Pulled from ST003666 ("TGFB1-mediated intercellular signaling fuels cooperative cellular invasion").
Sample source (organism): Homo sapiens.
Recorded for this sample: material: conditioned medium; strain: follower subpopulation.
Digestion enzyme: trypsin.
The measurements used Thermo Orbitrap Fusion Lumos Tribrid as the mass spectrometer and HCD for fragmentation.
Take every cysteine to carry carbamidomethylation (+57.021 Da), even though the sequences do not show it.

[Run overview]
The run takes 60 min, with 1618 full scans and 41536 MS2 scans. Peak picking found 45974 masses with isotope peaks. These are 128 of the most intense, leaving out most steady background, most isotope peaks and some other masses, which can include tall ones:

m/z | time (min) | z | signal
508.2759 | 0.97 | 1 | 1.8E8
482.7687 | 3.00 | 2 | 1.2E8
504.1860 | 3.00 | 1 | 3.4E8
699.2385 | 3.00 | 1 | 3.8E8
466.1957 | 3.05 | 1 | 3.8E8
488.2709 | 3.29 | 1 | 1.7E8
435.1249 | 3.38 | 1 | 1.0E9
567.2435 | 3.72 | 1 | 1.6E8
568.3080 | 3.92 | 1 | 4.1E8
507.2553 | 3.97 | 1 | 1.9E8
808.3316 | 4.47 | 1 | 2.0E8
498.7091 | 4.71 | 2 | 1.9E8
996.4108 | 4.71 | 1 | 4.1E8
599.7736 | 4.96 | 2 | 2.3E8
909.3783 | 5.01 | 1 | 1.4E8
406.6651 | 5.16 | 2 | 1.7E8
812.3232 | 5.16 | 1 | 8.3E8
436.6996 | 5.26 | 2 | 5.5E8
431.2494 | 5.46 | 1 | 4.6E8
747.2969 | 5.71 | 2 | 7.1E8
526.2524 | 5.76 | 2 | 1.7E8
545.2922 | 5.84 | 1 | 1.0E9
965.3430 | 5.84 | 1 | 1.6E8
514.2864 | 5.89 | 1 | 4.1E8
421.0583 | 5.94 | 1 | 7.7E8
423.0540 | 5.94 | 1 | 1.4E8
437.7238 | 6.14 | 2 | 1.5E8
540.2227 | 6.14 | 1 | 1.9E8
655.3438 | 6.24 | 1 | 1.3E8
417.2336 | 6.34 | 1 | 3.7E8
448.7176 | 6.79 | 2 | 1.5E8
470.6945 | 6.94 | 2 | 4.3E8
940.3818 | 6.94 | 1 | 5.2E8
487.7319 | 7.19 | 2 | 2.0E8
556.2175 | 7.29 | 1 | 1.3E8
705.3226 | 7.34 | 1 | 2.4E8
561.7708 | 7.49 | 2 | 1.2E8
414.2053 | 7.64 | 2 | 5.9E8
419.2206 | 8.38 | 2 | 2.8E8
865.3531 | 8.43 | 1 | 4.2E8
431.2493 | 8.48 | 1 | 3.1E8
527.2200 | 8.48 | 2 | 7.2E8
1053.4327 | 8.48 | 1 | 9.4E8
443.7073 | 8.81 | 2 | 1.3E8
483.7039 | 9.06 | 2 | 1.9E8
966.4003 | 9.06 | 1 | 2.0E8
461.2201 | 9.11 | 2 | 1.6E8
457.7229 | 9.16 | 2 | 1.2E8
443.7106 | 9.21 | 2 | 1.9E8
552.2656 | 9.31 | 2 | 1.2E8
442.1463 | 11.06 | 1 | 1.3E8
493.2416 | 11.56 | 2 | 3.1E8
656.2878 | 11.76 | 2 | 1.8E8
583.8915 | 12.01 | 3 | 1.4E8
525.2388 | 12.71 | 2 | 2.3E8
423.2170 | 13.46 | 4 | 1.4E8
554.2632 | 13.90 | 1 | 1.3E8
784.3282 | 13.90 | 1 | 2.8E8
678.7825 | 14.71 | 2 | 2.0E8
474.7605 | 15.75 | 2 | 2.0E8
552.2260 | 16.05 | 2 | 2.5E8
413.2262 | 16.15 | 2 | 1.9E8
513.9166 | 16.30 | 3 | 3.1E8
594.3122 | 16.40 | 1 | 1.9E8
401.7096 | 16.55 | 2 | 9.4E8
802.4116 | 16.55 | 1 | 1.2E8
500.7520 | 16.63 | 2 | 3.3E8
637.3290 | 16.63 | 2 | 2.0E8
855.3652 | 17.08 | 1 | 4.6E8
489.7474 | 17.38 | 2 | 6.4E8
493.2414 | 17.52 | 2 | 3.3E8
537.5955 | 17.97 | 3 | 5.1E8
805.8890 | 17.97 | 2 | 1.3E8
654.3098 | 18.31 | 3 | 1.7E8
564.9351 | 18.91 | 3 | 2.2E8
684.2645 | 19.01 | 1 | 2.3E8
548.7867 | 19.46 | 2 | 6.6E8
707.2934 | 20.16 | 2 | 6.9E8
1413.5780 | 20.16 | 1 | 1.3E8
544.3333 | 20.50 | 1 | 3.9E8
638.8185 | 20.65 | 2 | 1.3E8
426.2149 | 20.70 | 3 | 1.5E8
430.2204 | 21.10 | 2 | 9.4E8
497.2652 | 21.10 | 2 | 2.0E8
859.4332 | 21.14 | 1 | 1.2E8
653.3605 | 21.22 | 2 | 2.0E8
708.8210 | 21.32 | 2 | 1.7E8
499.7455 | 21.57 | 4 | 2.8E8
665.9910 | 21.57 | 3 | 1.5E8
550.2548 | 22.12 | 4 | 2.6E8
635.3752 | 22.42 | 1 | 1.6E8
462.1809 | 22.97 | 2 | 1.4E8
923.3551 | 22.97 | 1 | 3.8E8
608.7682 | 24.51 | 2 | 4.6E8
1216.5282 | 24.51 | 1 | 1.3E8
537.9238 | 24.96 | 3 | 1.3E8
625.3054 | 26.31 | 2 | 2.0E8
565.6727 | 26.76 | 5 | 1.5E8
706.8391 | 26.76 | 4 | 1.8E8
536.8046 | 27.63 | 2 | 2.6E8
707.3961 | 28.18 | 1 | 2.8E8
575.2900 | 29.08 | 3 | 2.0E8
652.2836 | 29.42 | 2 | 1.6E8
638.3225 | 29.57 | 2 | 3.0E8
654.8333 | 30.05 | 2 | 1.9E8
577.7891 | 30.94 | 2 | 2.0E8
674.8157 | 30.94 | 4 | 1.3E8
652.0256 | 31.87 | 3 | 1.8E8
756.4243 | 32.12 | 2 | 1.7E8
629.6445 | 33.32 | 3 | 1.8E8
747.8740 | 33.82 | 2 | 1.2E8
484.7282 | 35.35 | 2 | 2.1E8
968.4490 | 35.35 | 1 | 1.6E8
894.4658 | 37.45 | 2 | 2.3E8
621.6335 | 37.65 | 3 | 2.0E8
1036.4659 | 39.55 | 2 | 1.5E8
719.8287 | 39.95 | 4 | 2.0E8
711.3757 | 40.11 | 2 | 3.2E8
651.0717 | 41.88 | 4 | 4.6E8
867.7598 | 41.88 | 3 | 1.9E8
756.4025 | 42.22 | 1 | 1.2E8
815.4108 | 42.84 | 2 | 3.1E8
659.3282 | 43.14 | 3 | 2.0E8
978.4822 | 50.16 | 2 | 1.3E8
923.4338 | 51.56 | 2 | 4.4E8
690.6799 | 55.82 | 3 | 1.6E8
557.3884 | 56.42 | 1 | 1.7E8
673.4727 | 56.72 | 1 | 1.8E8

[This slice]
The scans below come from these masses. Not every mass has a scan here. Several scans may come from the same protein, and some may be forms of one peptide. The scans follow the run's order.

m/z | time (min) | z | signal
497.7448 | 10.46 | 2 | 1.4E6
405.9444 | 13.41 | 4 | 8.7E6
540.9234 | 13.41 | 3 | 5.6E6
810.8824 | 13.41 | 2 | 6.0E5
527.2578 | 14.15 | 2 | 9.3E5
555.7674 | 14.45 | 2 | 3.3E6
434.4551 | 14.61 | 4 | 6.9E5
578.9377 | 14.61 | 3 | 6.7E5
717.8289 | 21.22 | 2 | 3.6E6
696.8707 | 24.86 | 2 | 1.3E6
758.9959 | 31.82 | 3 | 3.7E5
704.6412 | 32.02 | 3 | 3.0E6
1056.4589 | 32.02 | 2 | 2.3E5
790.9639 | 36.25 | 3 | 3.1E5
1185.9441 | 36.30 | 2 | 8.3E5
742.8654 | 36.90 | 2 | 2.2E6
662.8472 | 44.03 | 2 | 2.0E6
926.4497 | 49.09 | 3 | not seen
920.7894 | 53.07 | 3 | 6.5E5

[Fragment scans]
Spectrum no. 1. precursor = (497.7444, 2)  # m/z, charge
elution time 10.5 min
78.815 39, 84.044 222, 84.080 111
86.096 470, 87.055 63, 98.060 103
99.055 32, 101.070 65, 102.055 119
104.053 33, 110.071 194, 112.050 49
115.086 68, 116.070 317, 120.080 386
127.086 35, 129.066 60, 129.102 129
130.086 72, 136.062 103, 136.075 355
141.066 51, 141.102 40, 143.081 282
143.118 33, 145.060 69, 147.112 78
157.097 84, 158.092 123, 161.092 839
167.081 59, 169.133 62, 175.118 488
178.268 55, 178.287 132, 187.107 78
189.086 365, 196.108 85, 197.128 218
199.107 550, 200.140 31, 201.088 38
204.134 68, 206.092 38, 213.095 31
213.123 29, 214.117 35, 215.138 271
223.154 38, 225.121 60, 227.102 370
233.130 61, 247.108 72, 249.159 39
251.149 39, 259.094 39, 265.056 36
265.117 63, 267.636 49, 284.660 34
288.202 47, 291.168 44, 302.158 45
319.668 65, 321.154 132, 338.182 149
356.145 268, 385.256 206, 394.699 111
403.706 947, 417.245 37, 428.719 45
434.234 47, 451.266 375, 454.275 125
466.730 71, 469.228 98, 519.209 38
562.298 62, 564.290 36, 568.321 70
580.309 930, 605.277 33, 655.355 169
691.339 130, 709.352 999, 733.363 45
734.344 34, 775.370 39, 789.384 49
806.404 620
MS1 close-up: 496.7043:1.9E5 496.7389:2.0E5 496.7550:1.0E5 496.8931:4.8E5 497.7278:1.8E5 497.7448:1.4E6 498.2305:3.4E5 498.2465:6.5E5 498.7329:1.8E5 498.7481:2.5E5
Candidate peptides:
1. TSPEELYR: firm
Peak assignments: 175.118 y(1) | 338.182 y(2) | 451.266 y(3) | 580.309 y(4) | 709.352 y(5) | 806.404 y(6) | 403.706 y(6) 2+ | 189.086 b(2) | 158.092 y(1)-NH3 | 321.154 y(2)-NH3 | 562.298 y(4)-H2O | 691.339 y(5)-H2O | 789.384 y(6)-NH3 | 394.699 y(6)-H2O 2+ | 161.092 a(2) | 199.107 PE-CO internal | 227.102 PE internal | 259.094 EE internal | 356.145 PEE internal | 469.228 PEEL internal | 84.044 imm E-H2O | 86.096 imm L/I | 102.055 imm E | 136.075 imm Y

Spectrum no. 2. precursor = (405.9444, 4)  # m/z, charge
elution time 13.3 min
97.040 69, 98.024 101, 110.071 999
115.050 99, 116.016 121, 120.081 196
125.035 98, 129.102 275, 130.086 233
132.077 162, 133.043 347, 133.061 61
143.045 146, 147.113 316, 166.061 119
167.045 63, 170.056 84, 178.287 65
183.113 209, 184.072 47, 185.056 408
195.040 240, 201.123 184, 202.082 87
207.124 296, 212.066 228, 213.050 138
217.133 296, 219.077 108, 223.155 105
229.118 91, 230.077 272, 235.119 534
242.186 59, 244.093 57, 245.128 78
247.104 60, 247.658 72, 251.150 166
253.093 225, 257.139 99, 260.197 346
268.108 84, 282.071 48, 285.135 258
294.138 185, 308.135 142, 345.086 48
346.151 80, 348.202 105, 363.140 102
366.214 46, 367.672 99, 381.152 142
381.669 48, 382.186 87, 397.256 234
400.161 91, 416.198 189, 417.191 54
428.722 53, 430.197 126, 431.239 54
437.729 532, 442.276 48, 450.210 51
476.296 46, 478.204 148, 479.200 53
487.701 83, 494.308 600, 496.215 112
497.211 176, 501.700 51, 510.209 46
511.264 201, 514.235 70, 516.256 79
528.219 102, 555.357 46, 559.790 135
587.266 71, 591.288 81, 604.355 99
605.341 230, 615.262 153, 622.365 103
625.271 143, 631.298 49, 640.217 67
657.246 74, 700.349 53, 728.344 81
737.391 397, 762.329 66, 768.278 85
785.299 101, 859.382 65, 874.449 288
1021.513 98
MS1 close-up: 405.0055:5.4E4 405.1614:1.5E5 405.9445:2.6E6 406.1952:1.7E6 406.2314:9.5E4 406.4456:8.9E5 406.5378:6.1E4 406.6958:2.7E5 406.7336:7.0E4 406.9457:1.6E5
Candidate peptides:
1. LDNCPFHDQPHLK: firm
Peak assignments: 147.113 y(1) | 260.197 y(2) | 397.256 y(3) | 494.308 y(4) | 247.658 y(4) 2+ | 622.365 y(5) | 737.391 y(6) | 874.449 y(7) | 437.729 y(7) 2+ | 1021.513 y(8) | 511.264 y(8) 2+ | 559.790 y(9) 2+ | 229.118 b(2) | 129.102 y(1)-H2O | 130.086 y(1)-NH3 | 242.186 y(2)-H2O | 476.296 y(4)-H2O | 605.341 y(5)-NH3 | 428.722 y(7)-H2O 2+ | 631.298 y(10)-NH3 2+ | 201.123 a(2) | 348.202 PHL internal | 381.152 HDQ internal | 382.186 PFH internal | 400.161 FHD internal | 478.204 HDQP internal | 497.211 PFHD internal | 528.219 FHDQ internal | 625.271 PFHDQ internal | 110.071 imm H | 120.081 imm F | 133.043 imm C(cam)

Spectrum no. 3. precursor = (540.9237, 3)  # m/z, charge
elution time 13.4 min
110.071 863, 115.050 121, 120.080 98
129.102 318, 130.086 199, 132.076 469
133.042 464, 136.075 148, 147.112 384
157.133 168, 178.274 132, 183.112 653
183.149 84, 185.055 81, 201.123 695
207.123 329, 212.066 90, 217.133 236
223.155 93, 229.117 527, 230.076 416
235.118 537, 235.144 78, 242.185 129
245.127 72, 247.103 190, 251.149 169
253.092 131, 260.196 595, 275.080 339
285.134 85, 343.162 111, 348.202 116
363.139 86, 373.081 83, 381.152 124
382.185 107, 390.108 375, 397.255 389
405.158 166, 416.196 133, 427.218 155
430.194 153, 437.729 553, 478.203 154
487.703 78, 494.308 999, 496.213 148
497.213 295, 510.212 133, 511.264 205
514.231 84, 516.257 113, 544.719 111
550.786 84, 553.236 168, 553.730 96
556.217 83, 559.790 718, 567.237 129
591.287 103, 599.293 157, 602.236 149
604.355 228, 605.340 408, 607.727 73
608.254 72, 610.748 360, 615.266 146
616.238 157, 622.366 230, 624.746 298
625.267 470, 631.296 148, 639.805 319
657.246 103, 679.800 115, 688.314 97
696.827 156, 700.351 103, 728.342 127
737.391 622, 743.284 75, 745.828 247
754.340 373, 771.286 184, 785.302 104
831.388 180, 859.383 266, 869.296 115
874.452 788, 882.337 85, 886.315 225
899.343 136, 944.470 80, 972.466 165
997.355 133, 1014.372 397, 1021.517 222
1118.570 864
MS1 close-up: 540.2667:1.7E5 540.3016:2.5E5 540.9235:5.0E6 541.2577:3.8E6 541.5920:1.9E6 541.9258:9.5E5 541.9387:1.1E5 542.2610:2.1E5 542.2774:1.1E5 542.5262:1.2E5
Same neutral mass as scan 2, in a different charge state and at about the same time. Recurring here: scan 2's y(4), y(5), y(6), y(7), y(7) 2+, y(8), y(8) 2+ and y(9) 2+.
Candidate peptides:
1. LDNCPFHDQPHLK: firm
Peak assignments: 147.112 y(1) | 260.196 y(2) | 397.255 y(3) | 494.308 y(4) | 622.366 y(5) | 737.391 y(6) | 874.452 y(7) | 437.729 y(7) 2+ | 1021.517 y(8) | 511.264 y(8) 2+ | 1118.570 y(9) | 559.790 y(9) 2+ | 639.805 y(10) 2+ | 696.827 y(11) 2+ | 754.340 y(12) 2+ | 229.117 b(2) | 343.162 b(3) | 129.102 y(1)-H2O | 130.086 y(1)-NH3 | 242.185 y(2)-H2O | 605.340 y(5)-NH3 | 550.786 y(9)-H2O 2+ | 631.296 y(10)-NH3 2+ | 688.314 y(11)-NH3 2+ | 745.828 y(12)-NH3 2+ | 201.123 a(2) | 207.123 PH-CO internal | 217.133 PF-CO internal | 223.155 HL-CO internal | 230.076 DN internal | 235.118 PH internal | 245.127 PF internal | 251.149 HL internal | 253.092 HD internal | 275.080 NC internal | 285.134 FH internal | 348.202 PHL internal | 381.152 HDQ internal | 382.185 PFH internal | 390.108 DNC internal | 405.158 CPF internal | 478.203 HDQP internal | 497.213 PFHD internal | 625.267 PFHDQ internal | 110.071 imm H | 120.080 imm F | 133.042 imm C(cam)

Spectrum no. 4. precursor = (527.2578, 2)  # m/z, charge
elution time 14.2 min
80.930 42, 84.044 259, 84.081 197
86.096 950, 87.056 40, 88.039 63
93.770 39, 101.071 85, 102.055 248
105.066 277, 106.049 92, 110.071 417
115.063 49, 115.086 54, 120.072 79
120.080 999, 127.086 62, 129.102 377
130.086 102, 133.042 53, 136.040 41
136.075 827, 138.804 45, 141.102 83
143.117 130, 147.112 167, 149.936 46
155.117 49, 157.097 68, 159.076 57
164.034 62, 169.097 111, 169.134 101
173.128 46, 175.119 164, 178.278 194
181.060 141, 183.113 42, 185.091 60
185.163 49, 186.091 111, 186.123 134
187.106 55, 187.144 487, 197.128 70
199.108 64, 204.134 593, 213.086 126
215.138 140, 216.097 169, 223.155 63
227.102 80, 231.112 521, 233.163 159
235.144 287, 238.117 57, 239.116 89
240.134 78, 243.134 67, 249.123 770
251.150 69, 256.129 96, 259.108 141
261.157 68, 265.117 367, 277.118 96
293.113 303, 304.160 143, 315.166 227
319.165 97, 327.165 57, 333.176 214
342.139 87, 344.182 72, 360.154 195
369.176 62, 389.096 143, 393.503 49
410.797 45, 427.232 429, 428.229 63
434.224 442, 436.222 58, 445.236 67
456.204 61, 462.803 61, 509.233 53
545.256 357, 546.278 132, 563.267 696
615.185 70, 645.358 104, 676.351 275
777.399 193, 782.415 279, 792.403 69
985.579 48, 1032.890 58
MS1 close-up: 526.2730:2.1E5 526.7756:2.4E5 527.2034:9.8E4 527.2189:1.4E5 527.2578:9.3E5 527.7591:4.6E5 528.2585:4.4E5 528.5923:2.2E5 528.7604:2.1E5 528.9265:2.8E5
Candidate peptides:
1. EFTIETEGK: firm
Peak assignments: 147.112 y(1) | 204.134 y(2) | 333.176 y(3) | 434.224 y(4) | 563.267 y(5) | 676.351 y(6) | 777.399 y(7) | 277.118 b(2) | 129.102 y(1)-H2O | 130.086 y(1)-NH3 | 186.123 y(2)-H2O | 187.106 y(2)-NH3 | 315.166 y(3)-H2O | 545.256 y(5)-H2O | 259.108 b(2)-H2O | 360.154 b(3)-H2O | 102.055 a(1) | 249.123 a(2) | 344.182 TIE internal | 84.044 imm E-H2O | 84.081 imm K-NH3 | 86.096 imm L/I | 120.080 imm F

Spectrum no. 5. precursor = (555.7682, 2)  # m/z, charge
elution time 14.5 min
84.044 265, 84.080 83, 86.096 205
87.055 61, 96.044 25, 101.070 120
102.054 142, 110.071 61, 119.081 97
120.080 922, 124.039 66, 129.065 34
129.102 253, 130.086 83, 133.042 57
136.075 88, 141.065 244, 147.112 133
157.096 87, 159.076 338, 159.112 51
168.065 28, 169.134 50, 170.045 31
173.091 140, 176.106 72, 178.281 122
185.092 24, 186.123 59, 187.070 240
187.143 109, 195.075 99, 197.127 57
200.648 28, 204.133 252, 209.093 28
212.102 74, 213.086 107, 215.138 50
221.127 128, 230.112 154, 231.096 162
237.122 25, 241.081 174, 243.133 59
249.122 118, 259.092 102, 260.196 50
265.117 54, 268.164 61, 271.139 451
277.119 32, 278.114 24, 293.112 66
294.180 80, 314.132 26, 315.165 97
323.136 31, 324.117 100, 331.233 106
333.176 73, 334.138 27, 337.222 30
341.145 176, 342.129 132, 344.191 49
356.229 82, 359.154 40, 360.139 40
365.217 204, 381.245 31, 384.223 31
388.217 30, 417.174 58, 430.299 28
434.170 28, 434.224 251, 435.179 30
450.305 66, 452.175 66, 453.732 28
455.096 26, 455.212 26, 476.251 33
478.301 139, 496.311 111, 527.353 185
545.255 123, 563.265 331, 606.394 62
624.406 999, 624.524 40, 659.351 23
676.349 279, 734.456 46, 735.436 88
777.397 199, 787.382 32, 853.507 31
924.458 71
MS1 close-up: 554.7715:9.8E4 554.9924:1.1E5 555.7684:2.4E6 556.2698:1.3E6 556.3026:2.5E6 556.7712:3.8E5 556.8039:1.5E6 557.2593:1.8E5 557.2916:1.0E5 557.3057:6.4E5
Against scan 4, this peptide measures about 57.02 Da heavier. The peaks in common include that scan's y(1), y(2), y(3), y(4), y(5), y(6) and y(7). Moved by the same mass: scan 4's b(2) to 334.138 (b(3) here).
Candidate peptides:
1. GEFTIETEGK: firm
Peak assignments: 147.112 y(1) | 204.133 y(2) | 333.176 y(3) | 434.224 y(4) | 563.265 y(5) | 676.349 y(6) | 777.397 y(7) | 924.458 y(8) | 187.070 b(2) | 334.138 b(3) | 435.179 b(4) | 129.102 y(1)-H2O | 130.086 y(1)-NH3 | 186.123 y(2)-H2O | 315.165 y(3)-H2O | 545.255 y(5)-H2O | 453.732 y(8)-H2O 2+ | 417.174 b(4)-H2O | 159.076 a(2) | 84.044 imm E-H2O | 84.080 imm K-NH3 | 86.096 imm L/I | 102.054 imm E | 120.080 imm F
Likely also present: EETQPPVALK, charge 2, m/z 556.30; its peaks: 259.092 b(2) | 260.196 y(2) | 331.233 y(3) | 360.139 b(3) | 430.299 y(4) | 527.353 y(5) | 624.406 y(6) | 853.507 y(8)

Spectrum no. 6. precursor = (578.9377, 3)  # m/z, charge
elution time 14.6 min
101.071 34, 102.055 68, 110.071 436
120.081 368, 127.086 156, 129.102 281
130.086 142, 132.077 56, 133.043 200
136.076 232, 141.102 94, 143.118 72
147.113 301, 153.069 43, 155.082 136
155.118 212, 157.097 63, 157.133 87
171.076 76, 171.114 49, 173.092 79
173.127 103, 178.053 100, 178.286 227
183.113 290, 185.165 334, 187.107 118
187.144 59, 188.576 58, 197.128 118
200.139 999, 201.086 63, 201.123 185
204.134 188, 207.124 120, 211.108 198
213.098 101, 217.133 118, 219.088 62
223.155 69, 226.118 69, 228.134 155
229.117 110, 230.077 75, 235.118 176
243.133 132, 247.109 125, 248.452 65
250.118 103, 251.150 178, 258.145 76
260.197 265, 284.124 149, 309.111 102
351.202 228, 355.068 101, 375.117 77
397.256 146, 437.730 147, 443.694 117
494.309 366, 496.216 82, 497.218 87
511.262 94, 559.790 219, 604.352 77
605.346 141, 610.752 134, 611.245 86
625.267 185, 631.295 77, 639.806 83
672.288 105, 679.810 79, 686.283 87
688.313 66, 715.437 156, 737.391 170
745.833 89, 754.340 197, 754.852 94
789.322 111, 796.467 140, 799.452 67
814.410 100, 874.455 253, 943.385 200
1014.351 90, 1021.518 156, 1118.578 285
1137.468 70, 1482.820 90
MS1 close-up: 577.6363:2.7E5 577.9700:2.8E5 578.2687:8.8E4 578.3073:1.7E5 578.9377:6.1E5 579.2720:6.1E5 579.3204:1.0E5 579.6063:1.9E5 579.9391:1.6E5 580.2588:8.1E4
Relative to scan 3, this peptide measures about 114.04 Da heavier. Recurring here: scan 3's y(7), y(7) 2+, y(8), y(8) 2+, y(9), y(9) 2+, y(10) 2+ and y(12) 2+.
Candidate peptides:
1. NLDNCPFHDQPHLK: firm
Peak assignments: 147.113 y(1) | 260.197 y(2) | 397.256 y(3) | 494.309 y(4) | 737.391 y(6) | 874.455 y(7) | 437.730 y(7) 2+ | 1021.518 y(8) | 511.262 y(8) 2+ | 1118.578 y(9) | 559.790 y(9) 2+ | 639.806 y(10) 2+ | 754.340 y(12) 2+ | 228.134 b(2) | 129.102 y(1)-H2O | 130.086 y(1)-NH3 | 605.346 y(5)-NH3 | 631.295 y(10)-NH3 2+ | 688.313 y(11)-NH3 2+ | 745.833 y(12)-NH3 2+ | 211.108 b(2)-NH3 | 200.139 a(2) | 101.071 imm Q | 110.071 imm H | 120.081 imm F | 133.043 imm C(cam)

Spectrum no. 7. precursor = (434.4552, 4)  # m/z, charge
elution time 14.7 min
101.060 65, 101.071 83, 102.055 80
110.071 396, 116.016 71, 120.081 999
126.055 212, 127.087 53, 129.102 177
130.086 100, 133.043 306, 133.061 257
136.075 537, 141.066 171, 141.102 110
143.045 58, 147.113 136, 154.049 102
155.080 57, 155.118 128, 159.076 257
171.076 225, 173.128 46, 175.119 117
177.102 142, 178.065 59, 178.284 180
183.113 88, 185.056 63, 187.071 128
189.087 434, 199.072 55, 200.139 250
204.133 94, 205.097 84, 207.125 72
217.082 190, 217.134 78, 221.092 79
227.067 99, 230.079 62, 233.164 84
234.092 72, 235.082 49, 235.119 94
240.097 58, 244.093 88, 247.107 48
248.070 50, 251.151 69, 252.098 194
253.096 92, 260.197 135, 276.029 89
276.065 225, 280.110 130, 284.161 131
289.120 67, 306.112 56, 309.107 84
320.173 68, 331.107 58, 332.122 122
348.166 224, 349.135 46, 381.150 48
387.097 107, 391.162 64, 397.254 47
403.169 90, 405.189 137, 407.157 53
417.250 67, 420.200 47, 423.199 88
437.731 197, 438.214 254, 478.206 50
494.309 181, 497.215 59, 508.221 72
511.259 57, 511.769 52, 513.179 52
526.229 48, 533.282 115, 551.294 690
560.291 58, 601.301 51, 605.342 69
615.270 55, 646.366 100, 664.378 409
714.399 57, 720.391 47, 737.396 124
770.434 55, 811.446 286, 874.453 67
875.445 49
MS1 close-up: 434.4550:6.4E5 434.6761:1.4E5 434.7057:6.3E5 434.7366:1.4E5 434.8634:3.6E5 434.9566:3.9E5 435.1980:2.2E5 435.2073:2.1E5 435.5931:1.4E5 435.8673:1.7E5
The same neutral mass as scan 6, at another charge and at about the same time. Recurring here: that scan's y(1), y(2), y(3), y(4), y(6), y(7), y(7) 2+ and y(8) 2+.
Candidate peptides:
1. NLDNCPFHDQPHLK: good
Peak assignments: 147.113 y(1) | 260.197 y(2) | 397.254 y(3) | 494.309 y(4) | 737.396 y(6) | 874.453 y(7) | 437.731 y(7) 2+ | 511.259 y(8) 2+ | 129.102 y(1)-H2O | 130.086 y(1)-NH3 | 605.342 y(5)-NH3 | 200.139 a(2) | 381.150 HDQ internal | 478.206 HDQP internal | 497.215 PFHD internal | 101.071 imm Q | 110.071 imm H | 120.081 imm F | 133.043 imm C(cam)

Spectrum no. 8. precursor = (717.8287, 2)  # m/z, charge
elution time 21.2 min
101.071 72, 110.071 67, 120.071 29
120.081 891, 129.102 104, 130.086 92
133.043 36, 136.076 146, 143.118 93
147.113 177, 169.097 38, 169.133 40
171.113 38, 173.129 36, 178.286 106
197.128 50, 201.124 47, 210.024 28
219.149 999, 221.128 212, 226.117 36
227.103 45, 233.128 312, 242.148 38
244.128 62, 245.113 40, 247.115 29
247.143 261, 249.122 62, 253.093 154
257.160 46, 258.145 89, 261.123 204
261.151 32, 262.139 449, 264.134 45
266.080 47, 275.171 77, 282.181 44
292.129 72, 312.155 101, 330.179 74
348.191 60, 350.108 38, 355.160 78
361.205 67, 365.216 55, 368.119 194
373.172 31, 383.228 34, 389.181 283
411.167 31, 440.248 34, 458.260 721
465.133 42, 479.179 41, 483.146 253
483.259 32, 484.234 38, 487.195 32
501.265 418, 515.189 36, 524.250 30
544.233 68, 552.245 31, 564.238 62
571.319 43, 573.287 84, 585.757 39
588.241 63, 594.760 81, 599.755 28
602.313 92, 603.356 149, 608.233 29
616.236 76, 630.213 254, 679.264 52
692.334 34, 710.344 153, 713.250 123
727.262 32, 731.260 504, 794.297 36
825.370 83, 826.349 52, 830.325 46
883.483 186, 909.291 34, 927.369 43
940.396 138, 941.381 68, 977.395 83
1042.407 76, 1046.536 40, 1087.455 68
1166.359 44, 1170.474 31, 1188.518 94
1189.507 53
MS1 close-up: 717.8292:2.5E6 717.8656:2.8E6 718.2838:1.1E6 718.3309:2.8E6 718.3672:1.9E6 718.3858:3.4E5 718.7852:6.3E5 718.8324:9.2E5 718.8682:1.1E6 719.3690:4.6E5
Candidate peptides:
1. KEDLSQGTCPGDK: good
Peak assignments: 147.113 y(1) | 262.139 y(2) | 258.145 b(2) | 373.172 b(3) | 573.287 b(5) | 129.102 y(1)-H2O | 130.086 y(1)-NH3 | 244.128 y(2)-H2O | 245.113 y(2)-NH3 | 355.160 b(3)-H2O | 101.071 imm Q | 133.043 imm C(cam)
Likely also present: PYQYPALTPEQK, charge 2, m/z 717.87; its peaks: 261.123 b(2) | 275.171 y(2) | 389.181 b(3) | 501.265 y(4) | 552.245 b(4) | 602.313 y(5) | 883.483 y(8)

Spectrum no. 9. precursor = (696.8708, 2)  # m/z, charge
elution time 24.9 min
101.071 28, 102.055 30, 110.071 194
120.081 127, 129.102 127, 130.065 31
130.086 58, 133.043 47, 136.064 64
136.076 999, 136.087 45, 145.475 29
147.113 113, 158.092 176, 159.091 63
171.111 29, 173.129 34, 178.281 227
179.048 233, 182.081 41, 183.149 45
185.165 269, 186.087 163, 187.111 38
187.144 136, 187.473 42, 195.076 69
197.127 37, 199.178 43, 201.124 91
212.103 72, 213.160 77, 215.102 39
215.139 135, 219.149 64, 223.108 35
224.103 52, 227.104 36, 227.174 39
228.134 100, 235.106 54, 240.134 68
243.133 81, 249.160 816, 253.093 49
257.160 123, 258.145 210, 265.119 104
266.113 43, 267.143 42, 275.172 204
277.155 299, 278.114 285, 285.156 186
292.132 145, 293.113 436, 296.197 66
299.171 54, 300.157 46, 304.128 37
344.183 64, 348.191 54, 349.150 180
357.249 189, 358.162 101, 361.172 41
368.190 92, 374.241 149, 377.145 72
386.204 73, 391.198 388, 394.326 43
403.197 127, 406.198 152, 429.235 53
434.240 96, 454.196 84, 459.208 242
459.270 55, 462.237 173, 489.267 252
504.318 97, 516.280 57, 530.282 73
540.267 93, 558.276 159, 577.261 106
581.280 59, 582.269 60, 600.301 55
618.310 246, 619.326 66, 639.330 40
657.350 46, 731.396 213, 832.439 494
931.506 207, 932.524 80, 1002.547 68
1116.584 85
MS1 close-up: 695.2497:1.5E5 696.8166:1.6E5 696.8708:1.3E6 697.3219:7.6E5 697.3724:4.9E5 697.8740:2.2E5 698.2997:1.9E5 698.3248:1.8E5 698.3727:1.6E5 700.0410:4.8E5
Candidate peptides:
1. LYNAVTIEDVQK: firm
Peak assignments: 147.113 y(1) | 275.172 y(2) | 374.241 y(3) | 489.267 y(4) | 618.310 y(5) | 731.396 y(6) | 832.439 y(7) | 931.506 y(8) | 1002.547 y(9) | 1116.584 y(10) | 277.155 b(2) | 391.198 b(3) | 462.237 b(4) | 129.102 y(1)-H2O | 130.086 y(1)-NH3 | 257.160 y(2)-H2O | 258.145 y(2)-NH3 | 600.301 y(5)-H2O | 249.160 a(2) | 434.240 a(4) | 285.156 NAV internal | 344.183 TIE internal | 349.150 YNA internal | 358.162 IED internal | 386.204 NAVT internal | 459.208 TIED internal | 101.071 imm Q | 102.055 imm E | 136.076 imm Y

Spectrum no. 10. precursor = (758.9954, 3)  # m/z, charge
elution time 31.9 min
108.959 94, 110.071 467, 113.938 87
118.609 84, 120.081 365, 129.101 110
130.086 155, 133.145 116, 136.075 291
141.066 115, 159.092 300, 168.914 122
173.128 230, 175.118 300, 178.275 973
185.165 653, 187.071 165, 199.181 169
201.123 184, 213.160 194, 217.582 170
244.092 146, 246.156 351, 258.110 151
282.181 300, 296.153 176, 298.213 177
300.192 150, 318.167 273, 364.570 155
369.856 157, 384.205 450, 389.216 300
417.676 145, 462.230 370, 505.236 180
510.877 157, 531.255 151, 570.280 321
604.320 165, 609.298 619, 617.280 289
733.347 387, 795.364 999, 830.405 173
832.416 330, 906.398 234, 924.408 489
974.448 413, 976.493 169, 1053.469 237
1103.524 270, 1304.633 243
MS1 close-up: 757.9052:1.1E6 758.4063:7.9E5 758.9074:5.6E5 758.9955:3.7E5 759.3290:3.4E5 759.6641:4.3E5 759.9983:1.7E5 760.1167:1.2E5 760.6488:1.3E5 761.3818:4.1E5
Candidate peptides:
1. FVHWYVGEGM[Oxidation]EEGEFSEAR: firm
Peak assignments: 175.118 y(1) | 246.156 y(2) | 462.230 y(4) | 609.298 y(5) | 795.364 y(7) | 924.408 y(8) | 1053.469 y(9) | 384.205 b(3) | 570.280 b(4) | 733.347 b(5) | 832.416 b(6) | 296.153 y(5)-H2O 2+ | 906.398 y(8)-H2O | 187.071 GE internal | 244.092 GEG internal | 110.071 imm H | 120.081 imm F | 136.075 imm Y | 159.092 imm W

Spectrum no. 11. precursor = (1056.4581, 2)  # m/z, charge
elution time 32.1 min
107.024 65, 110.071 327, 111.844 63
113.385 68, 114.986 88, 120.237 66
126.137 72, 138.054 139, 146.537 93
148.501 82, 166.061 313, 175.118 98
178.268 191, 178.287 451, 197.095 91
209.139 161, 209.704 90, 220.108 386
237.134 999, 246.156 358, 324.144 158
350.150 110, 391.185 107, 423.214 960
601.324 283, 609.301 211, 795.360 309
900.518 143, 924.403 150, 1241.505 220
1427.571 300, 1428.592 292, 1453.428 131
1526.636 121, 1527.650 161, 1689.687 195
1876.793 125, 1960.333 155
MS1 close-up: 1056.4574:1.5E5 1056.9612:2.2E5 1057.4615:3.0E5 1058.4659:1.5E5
Against scan 10, the neutral mass is about 163.06 Da lighter. The peaks in common include scan 10's y(1), y(2), y(5), y(7) and y(8).
Candidate peptides:
1. VHWYVGEGMEEGEFSEAR: firm
Peak assignments: 175.118 y(1) | 246.156 y(2) | 609.301 y(5) | 795.360 y(7) | 924.403 y(8) | 1241.505 y(11) | 1427.571 y(13) | 1526.636 y(14) | 1689.687 y(15) | 237.134 b(2) | 423.214 b(3) | 209.139 a(2) | 324.144 HW internal | 350.150 WY internal | 110.071 imm H | 1527.650 y(14) iso1

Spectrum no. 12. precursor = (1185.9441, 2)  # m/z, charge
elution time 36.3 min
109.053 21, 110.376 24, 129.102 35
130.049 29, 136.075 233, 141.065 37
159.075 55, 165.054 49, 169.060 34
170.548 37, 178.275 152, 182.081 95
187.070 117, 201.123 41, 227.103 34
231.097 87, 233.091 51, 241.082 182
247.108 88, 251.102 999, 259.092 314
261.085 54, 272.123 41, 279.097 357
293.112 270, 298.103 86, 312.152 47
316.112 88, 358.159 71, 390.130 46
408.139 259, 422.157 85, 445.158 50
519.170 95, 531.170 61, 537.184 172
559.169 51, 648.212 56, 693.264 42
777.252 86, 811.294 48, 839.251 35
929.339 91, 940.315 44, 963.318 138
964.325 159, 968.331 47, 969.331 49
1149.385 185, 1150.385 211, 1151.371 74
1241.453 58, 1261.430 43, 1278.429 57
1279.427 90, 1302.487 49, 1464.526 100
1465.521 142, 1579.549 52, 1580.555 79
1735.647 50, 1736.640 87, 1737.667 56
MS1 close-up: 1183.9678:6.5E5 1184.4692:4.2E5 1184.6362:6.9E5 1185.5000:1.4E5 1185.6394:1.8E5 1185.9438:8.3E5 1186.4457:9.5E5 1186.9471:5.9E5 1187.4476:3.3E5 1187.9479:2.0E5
Candidate peptides:
1. DYEEVGVDSVEGEGEEEGEEY, carrying a sodium ion in place of a proton (+21.982 Da) at an undetermined site: good
Peak assignments: 182.081 y(1) | 519.170 y(4) | 648.212 y(5) | 777.252 y(6) | 963.318 y(8) | 1149.385 y(10) | 1278.429 y(11) | 1464.526 y(13) | 1579.549 y(14) | 1735.647 y(16) | 279.097 b(2) | 408.139 b(3) | 537.184 b(4) | 693.264 b(6) | 293.112 y(2)-H2O | 261.085 b(2)-H2O | 390.130 b(3)-H2O | 251.102 a(2) | 159.075 EG-CO internal | 169.060 EG-H2O internal | 187.070 EG internal | 231.097 EE-CO internal | 241.082 EE-H2O internal | 259.092 EE internal | 272.123 GVD internal | 298.103 EGE-H2O internal | 316.112 EGE internal | 358.159 EEV internal | 422.157 YEE internal | 445.158 EGEE internal | 136.075 imm Y | 964.325 y(8) iso1 | 1150.385 y(10) iso1 | 1279.427 y(11) iso1 | 1465.521 y(13) iso1 | 1580.555 y(14) iso1 | 1736.640 y(16) iso1

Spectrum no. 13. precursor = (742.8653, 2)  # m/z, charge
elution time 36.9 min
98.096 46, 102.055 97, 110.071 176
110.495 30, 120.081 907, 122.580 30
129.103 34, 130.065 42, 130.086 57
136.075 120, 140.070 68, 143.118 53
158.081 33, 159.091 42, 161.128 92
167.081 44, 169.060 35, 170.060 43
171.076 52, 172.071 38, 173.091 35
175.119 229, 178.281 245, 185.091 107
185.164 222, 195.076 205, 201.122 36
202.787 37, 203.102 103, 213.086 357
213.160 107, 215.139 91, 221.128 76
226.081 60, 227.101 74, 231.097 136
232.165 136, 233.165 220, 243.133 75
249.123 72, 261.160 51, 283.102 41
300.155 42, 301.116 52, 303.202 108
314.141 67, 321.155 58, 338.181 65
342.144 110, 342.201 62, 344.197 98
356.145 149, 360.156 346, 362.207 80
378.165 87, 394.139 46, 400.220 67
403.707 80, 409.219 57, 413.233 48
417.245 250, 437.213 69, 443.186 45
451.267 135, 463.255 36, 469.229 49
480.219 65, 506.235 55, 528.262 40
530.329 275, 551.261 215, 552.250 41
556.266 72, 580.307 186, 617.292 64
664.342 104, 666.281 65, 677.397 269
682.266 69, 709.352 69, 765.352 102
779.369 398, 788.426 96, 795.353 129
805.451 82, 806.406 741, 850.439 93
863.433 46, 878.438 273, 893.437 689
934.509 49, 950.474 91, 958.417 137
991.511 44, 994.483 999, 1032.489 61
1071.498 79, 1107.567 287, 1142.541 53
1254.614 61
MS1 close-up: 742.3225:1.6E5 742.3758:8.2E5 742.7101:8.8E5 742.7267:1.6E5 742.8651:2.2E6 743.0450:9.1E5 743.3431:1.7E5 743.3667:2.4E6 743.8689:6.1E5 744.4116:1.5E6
Against scan 1, this peptide measures about 490.24 Da heavier. Shared peaks include that scan's y(1), y(2), y(3), y(4), y(5), y(6) and y(6) 2+.
Candidate peptides:
1. ETFLTSPEELYR: firm
Peak assignments: 175.119 y(1) | 338.181 y(2) | 451.267 y(3) | 580.307 y(4) | 709.352 y(5) | 806.406 y(6) | 403.707 y(6) 2+ | 893.437 y(7) | 994.483 y(8) | 1107.567 y(9) | 231.097 b(2) | 378.165 b(3) | 321.155 y(2)-NH3 | 213.086 b(2)-H2O | 360.156 b(3)-H2O | 102.055 a(1) | 203.102 a(2) | 167.081 SP-H2O internal | 185.091 SP internal | 215.139 LT internal | 221.128 TF-CO internal | 227.101 PE internal | 233.165 FL-CO internal | 243.133 EL internal | 249.123 TF internal | 261.160 FL internal | 344.197 TFL-H2O internal | 356.145 PEE internal | 362.207 TFL internal | 463.255 TFLT internal | 469.229 PEEL internal | 120.081 imm F | 136.075 imm Y

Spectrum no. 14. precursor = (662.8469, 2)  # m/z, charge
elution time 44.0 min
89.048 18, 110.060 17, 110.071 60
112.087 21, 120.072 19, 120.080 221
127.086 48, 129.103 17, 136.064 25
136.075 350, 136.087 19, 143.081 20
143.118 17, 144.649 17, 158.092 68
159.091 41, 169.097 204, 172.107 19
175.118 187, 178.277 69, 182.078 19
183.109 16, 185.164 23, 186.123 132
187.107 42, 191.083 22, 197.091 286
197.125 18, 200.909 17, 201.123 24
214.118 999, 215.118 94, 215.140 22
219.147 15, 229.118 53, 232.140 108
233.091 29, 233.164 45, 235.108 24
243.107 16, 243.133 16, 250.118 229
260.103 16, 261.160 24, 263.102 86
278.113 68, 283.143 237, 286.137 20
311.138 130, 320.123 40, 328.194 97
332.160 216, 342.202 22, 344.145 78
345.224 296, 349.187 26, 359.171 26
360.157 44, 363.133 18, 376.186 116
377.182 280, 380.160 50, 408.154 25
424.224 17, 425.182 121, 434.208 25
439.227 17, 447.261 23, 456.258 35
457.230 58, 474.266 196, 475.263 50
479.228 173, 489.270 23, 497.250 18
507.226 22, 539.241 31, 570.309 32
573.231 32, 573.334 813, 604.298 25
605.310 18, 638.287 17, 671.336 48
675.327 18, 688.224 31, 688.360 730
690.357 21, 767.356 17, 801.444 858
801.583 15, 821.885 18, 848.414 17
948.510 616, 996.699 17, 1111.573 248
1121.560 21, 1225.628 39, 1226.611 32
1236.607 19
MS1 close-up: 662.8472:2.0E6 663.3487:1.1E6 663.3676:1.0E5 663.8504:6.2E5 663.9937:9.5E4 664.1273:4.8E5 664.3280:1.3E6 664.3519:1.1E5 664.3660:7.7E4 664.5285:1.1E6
Candidate peptides:
1. VNYFLDVELGR: firm
Peak assignments: 175.118 y(1) | 232.140 y(2) | 345.224 y(3) | 474.266 y(4) | 573.334 y(5) | 688.360 y(6) | 801.444 y(7) | 948.510 y(8) | 1111.573 y(9) | 1225.628 y(10) | 214.118 b(2) | 377.182 b(3) | 158.092 y(1)-NH3 | 328.194 y(3)-NH3 | 456.258 y(4)-H2O | 671.336 y(6)-NH3 | 197.091 b(2)-NH3 | 359.171 b(3)-H2O | 360.157 b(3)-NH3 | 507.226 b(4)-NH3 | 186.123 a(2) | 349.187 a(3) | 201.123 LD-CO internal | 215.140 EL-CO internal | 229.118 LD internal | 233.164 FL-CO internal | 243.133 EL internal | 250.118 NY-CO internal | 261.160 FL internal | 278.113 NY internal | 283.143 YF-CO internal | 311.138 YF internal | 342.202 VEL internal | 344.145 DVE internal | 376.186 FLD internal | 424.224 YFL internal | 425.182 NYF internal | 457.230 LDVE internal | 112.087 imm R-NH3 | 120.080 imm F | 136.075 imm Y

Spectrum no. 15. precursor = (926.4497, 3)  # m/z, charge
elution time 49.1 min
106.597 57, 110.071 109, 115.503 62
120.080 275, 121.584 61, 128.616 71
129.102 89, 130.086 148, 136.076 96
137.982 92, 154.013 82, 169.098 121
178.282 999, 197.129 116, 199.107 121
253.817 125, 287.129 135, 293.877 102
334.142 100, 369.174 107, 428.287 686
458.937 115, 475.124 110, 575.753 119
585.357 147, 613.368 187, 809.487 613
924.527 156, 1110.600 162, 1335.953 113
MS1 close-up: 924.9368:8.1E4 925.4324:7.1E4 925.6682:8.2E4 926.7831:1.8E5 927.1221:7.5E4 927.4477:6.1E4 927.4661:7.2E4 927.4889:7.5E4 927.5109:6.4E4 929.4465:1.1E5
Candidate peptides:
1. TEFTQGM[Oxidation]ILPTMN[Deamidated]GESVDPVGQPALK: tentative
Peak assignments: 428.287 y(4) | 613.368 y(6) | 809.487 y(8) | 129.102 y(1)-H2O | 130.086 y(1)-NH3 | 169.098 PA internal | 197.129 PV internal | 199.107 PT internal | 369.174 DPVG internal | 120.080 imm F

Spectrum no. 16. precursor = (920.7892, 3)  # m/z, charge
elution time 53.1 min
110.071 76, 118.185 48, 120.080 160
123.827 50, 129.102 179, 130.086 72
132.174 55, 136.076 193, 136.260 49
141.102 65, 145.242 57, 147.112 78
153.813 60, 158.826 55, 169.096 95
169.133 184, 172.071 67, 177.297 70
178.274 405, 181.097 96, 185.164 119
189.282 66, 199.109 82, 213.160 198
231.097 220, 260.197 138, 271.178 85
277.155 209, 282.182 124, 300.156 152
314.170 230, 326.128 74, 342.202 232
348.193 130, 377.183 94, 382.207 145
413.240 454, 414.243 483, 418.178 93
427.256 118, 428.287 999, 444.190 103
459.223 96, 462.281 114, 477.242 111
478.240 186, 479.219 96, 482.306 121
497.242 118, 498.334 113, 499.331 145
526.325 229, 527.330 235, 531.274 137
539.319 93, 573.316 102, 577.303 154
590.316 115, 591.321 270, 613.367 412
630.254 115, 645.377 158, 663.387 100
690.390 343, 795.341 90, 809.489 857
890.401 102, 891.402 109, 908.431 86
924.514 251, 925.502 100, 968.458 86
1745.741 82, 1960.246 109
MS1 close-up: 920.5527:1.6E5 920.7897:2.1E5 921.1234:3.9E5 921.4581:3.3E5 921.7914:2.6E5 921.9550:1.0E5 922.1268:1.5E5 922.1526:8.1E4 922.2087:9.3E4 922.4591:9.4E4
Candidate peptides:
1. TEFTQGMILPTMNGESVDPVGQPALK: good
Peak assignments: 147.112 y(1) | 260.197 y(2) | 428.287 y(4) | 613.367 y(6) | 809.489 y(8) | 924.514 y(9) | 231.097 b(2) | 479.219 b(4) | 795.341 b(7) | 908.431 b(8) | 129.102 y(1)-H2O | 130.086 y(1)-NH3 | 539.319 y(5)-NH3 | 890.401 b(8)-H2O | 891.402 b(8)-NH3 | 282.182 PAL internal | 377.183 FTQ internal | 382.207 PVGQ internal | 418.178 TQGM internal | 444.190 PTMN internal | 630.254 PTMNGE internal | 120.080 imm F

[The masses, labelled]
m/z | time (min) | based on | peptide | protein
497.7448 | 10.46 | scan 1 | TSPEELYR | AHSA1
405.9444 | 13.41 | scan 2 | LDNCPFHDQPHLK | CST3
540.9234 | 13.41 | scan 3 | LDNCPFHDQPHLK | CST3
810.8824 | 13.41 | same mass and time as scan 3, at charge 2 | LDNCPFHDQPHLK | CST3
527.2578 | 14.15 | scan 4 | EFTIETEGK | GARS1
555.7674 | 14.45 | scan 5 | GEFTIETEGK | GARS1
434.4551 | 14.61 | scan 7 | NLDNCPFHDQPHLK | CST3
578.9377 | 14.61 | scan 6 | NLDNCPFHDQPHLK | CST3
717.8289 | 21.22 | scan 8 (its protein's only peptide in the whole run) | KEDLSQGTCPGDK | ZNF805 (rests on one peptide)
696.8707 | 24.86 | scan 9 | LYNAVTIEDVQK | PSAT1
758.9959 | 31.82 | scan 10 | FVHWYVGEGM[Oxidation]EEGEFSEAR | TUBA1B (or a close relative)
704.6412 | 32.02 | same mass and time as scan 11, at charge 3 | VHWYVGEGMEEGEFSEAR | TUBA1B (or a close relative)
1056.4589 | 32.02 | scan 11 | VHWYVGEGMEEGEFSEAR | TUBA1B (or a close relative)
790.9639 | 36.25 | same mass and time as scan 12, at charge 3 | DYEEVGVDSVEGEGEEEGEEY, carrying a sodium ion in place of a proton (+21.982 Da) at an undetermined site | TUBA1B (or a close relative)
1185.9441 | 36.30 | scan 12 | DYEEVGVDSVEGEGEEEGEEY with a sodium ion in place of a proton (+21.982 Da); the site is not settled | TUBA1B (or a close relative)
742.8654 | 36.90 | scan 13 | ETFLTSPEELYR | AHSA1
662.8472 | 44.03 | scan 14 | VNYFLDVELGR | CST3
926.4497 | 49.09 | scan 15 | TEFTQGM[Oxidation]ILPTMN[Deamidated]GESVDPVGQPALK (uncertain) | AHSA1, if the peptide is right
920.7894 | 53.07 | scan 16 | TEFTQGMILPTMNGESVDPVGQPALK | AHSA1

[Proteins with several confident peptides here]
- Scans 1, 13 and 16: 3 peptides of Activator of 90 kDa heat shock protein ATPase homolog 1 (AHSA1, O95433). These scans cover residues 157-182 and 213-224 of its 338 residues. Scan 15 may belong here too.
- Scans 2, 3, 6, 7 and 14: 3 peptides of Cystatin-C (CST3, P01034). These scans cover residues 86-96 and 105-118 of its 146 residues.
- Scans 4 and 5: 2 peptides of Glycine--tRNA ligase (GARS1, P41250). These scans cover residues 538-547 of its 739 residues.
- Scans 10, 11 and 12: 3 peptides of Tubulin alpha-1B chain (TUBA1B, P68363). These scans cover residues 404-422 and 431-451 of its 451 residues. Each could also come from a close relative.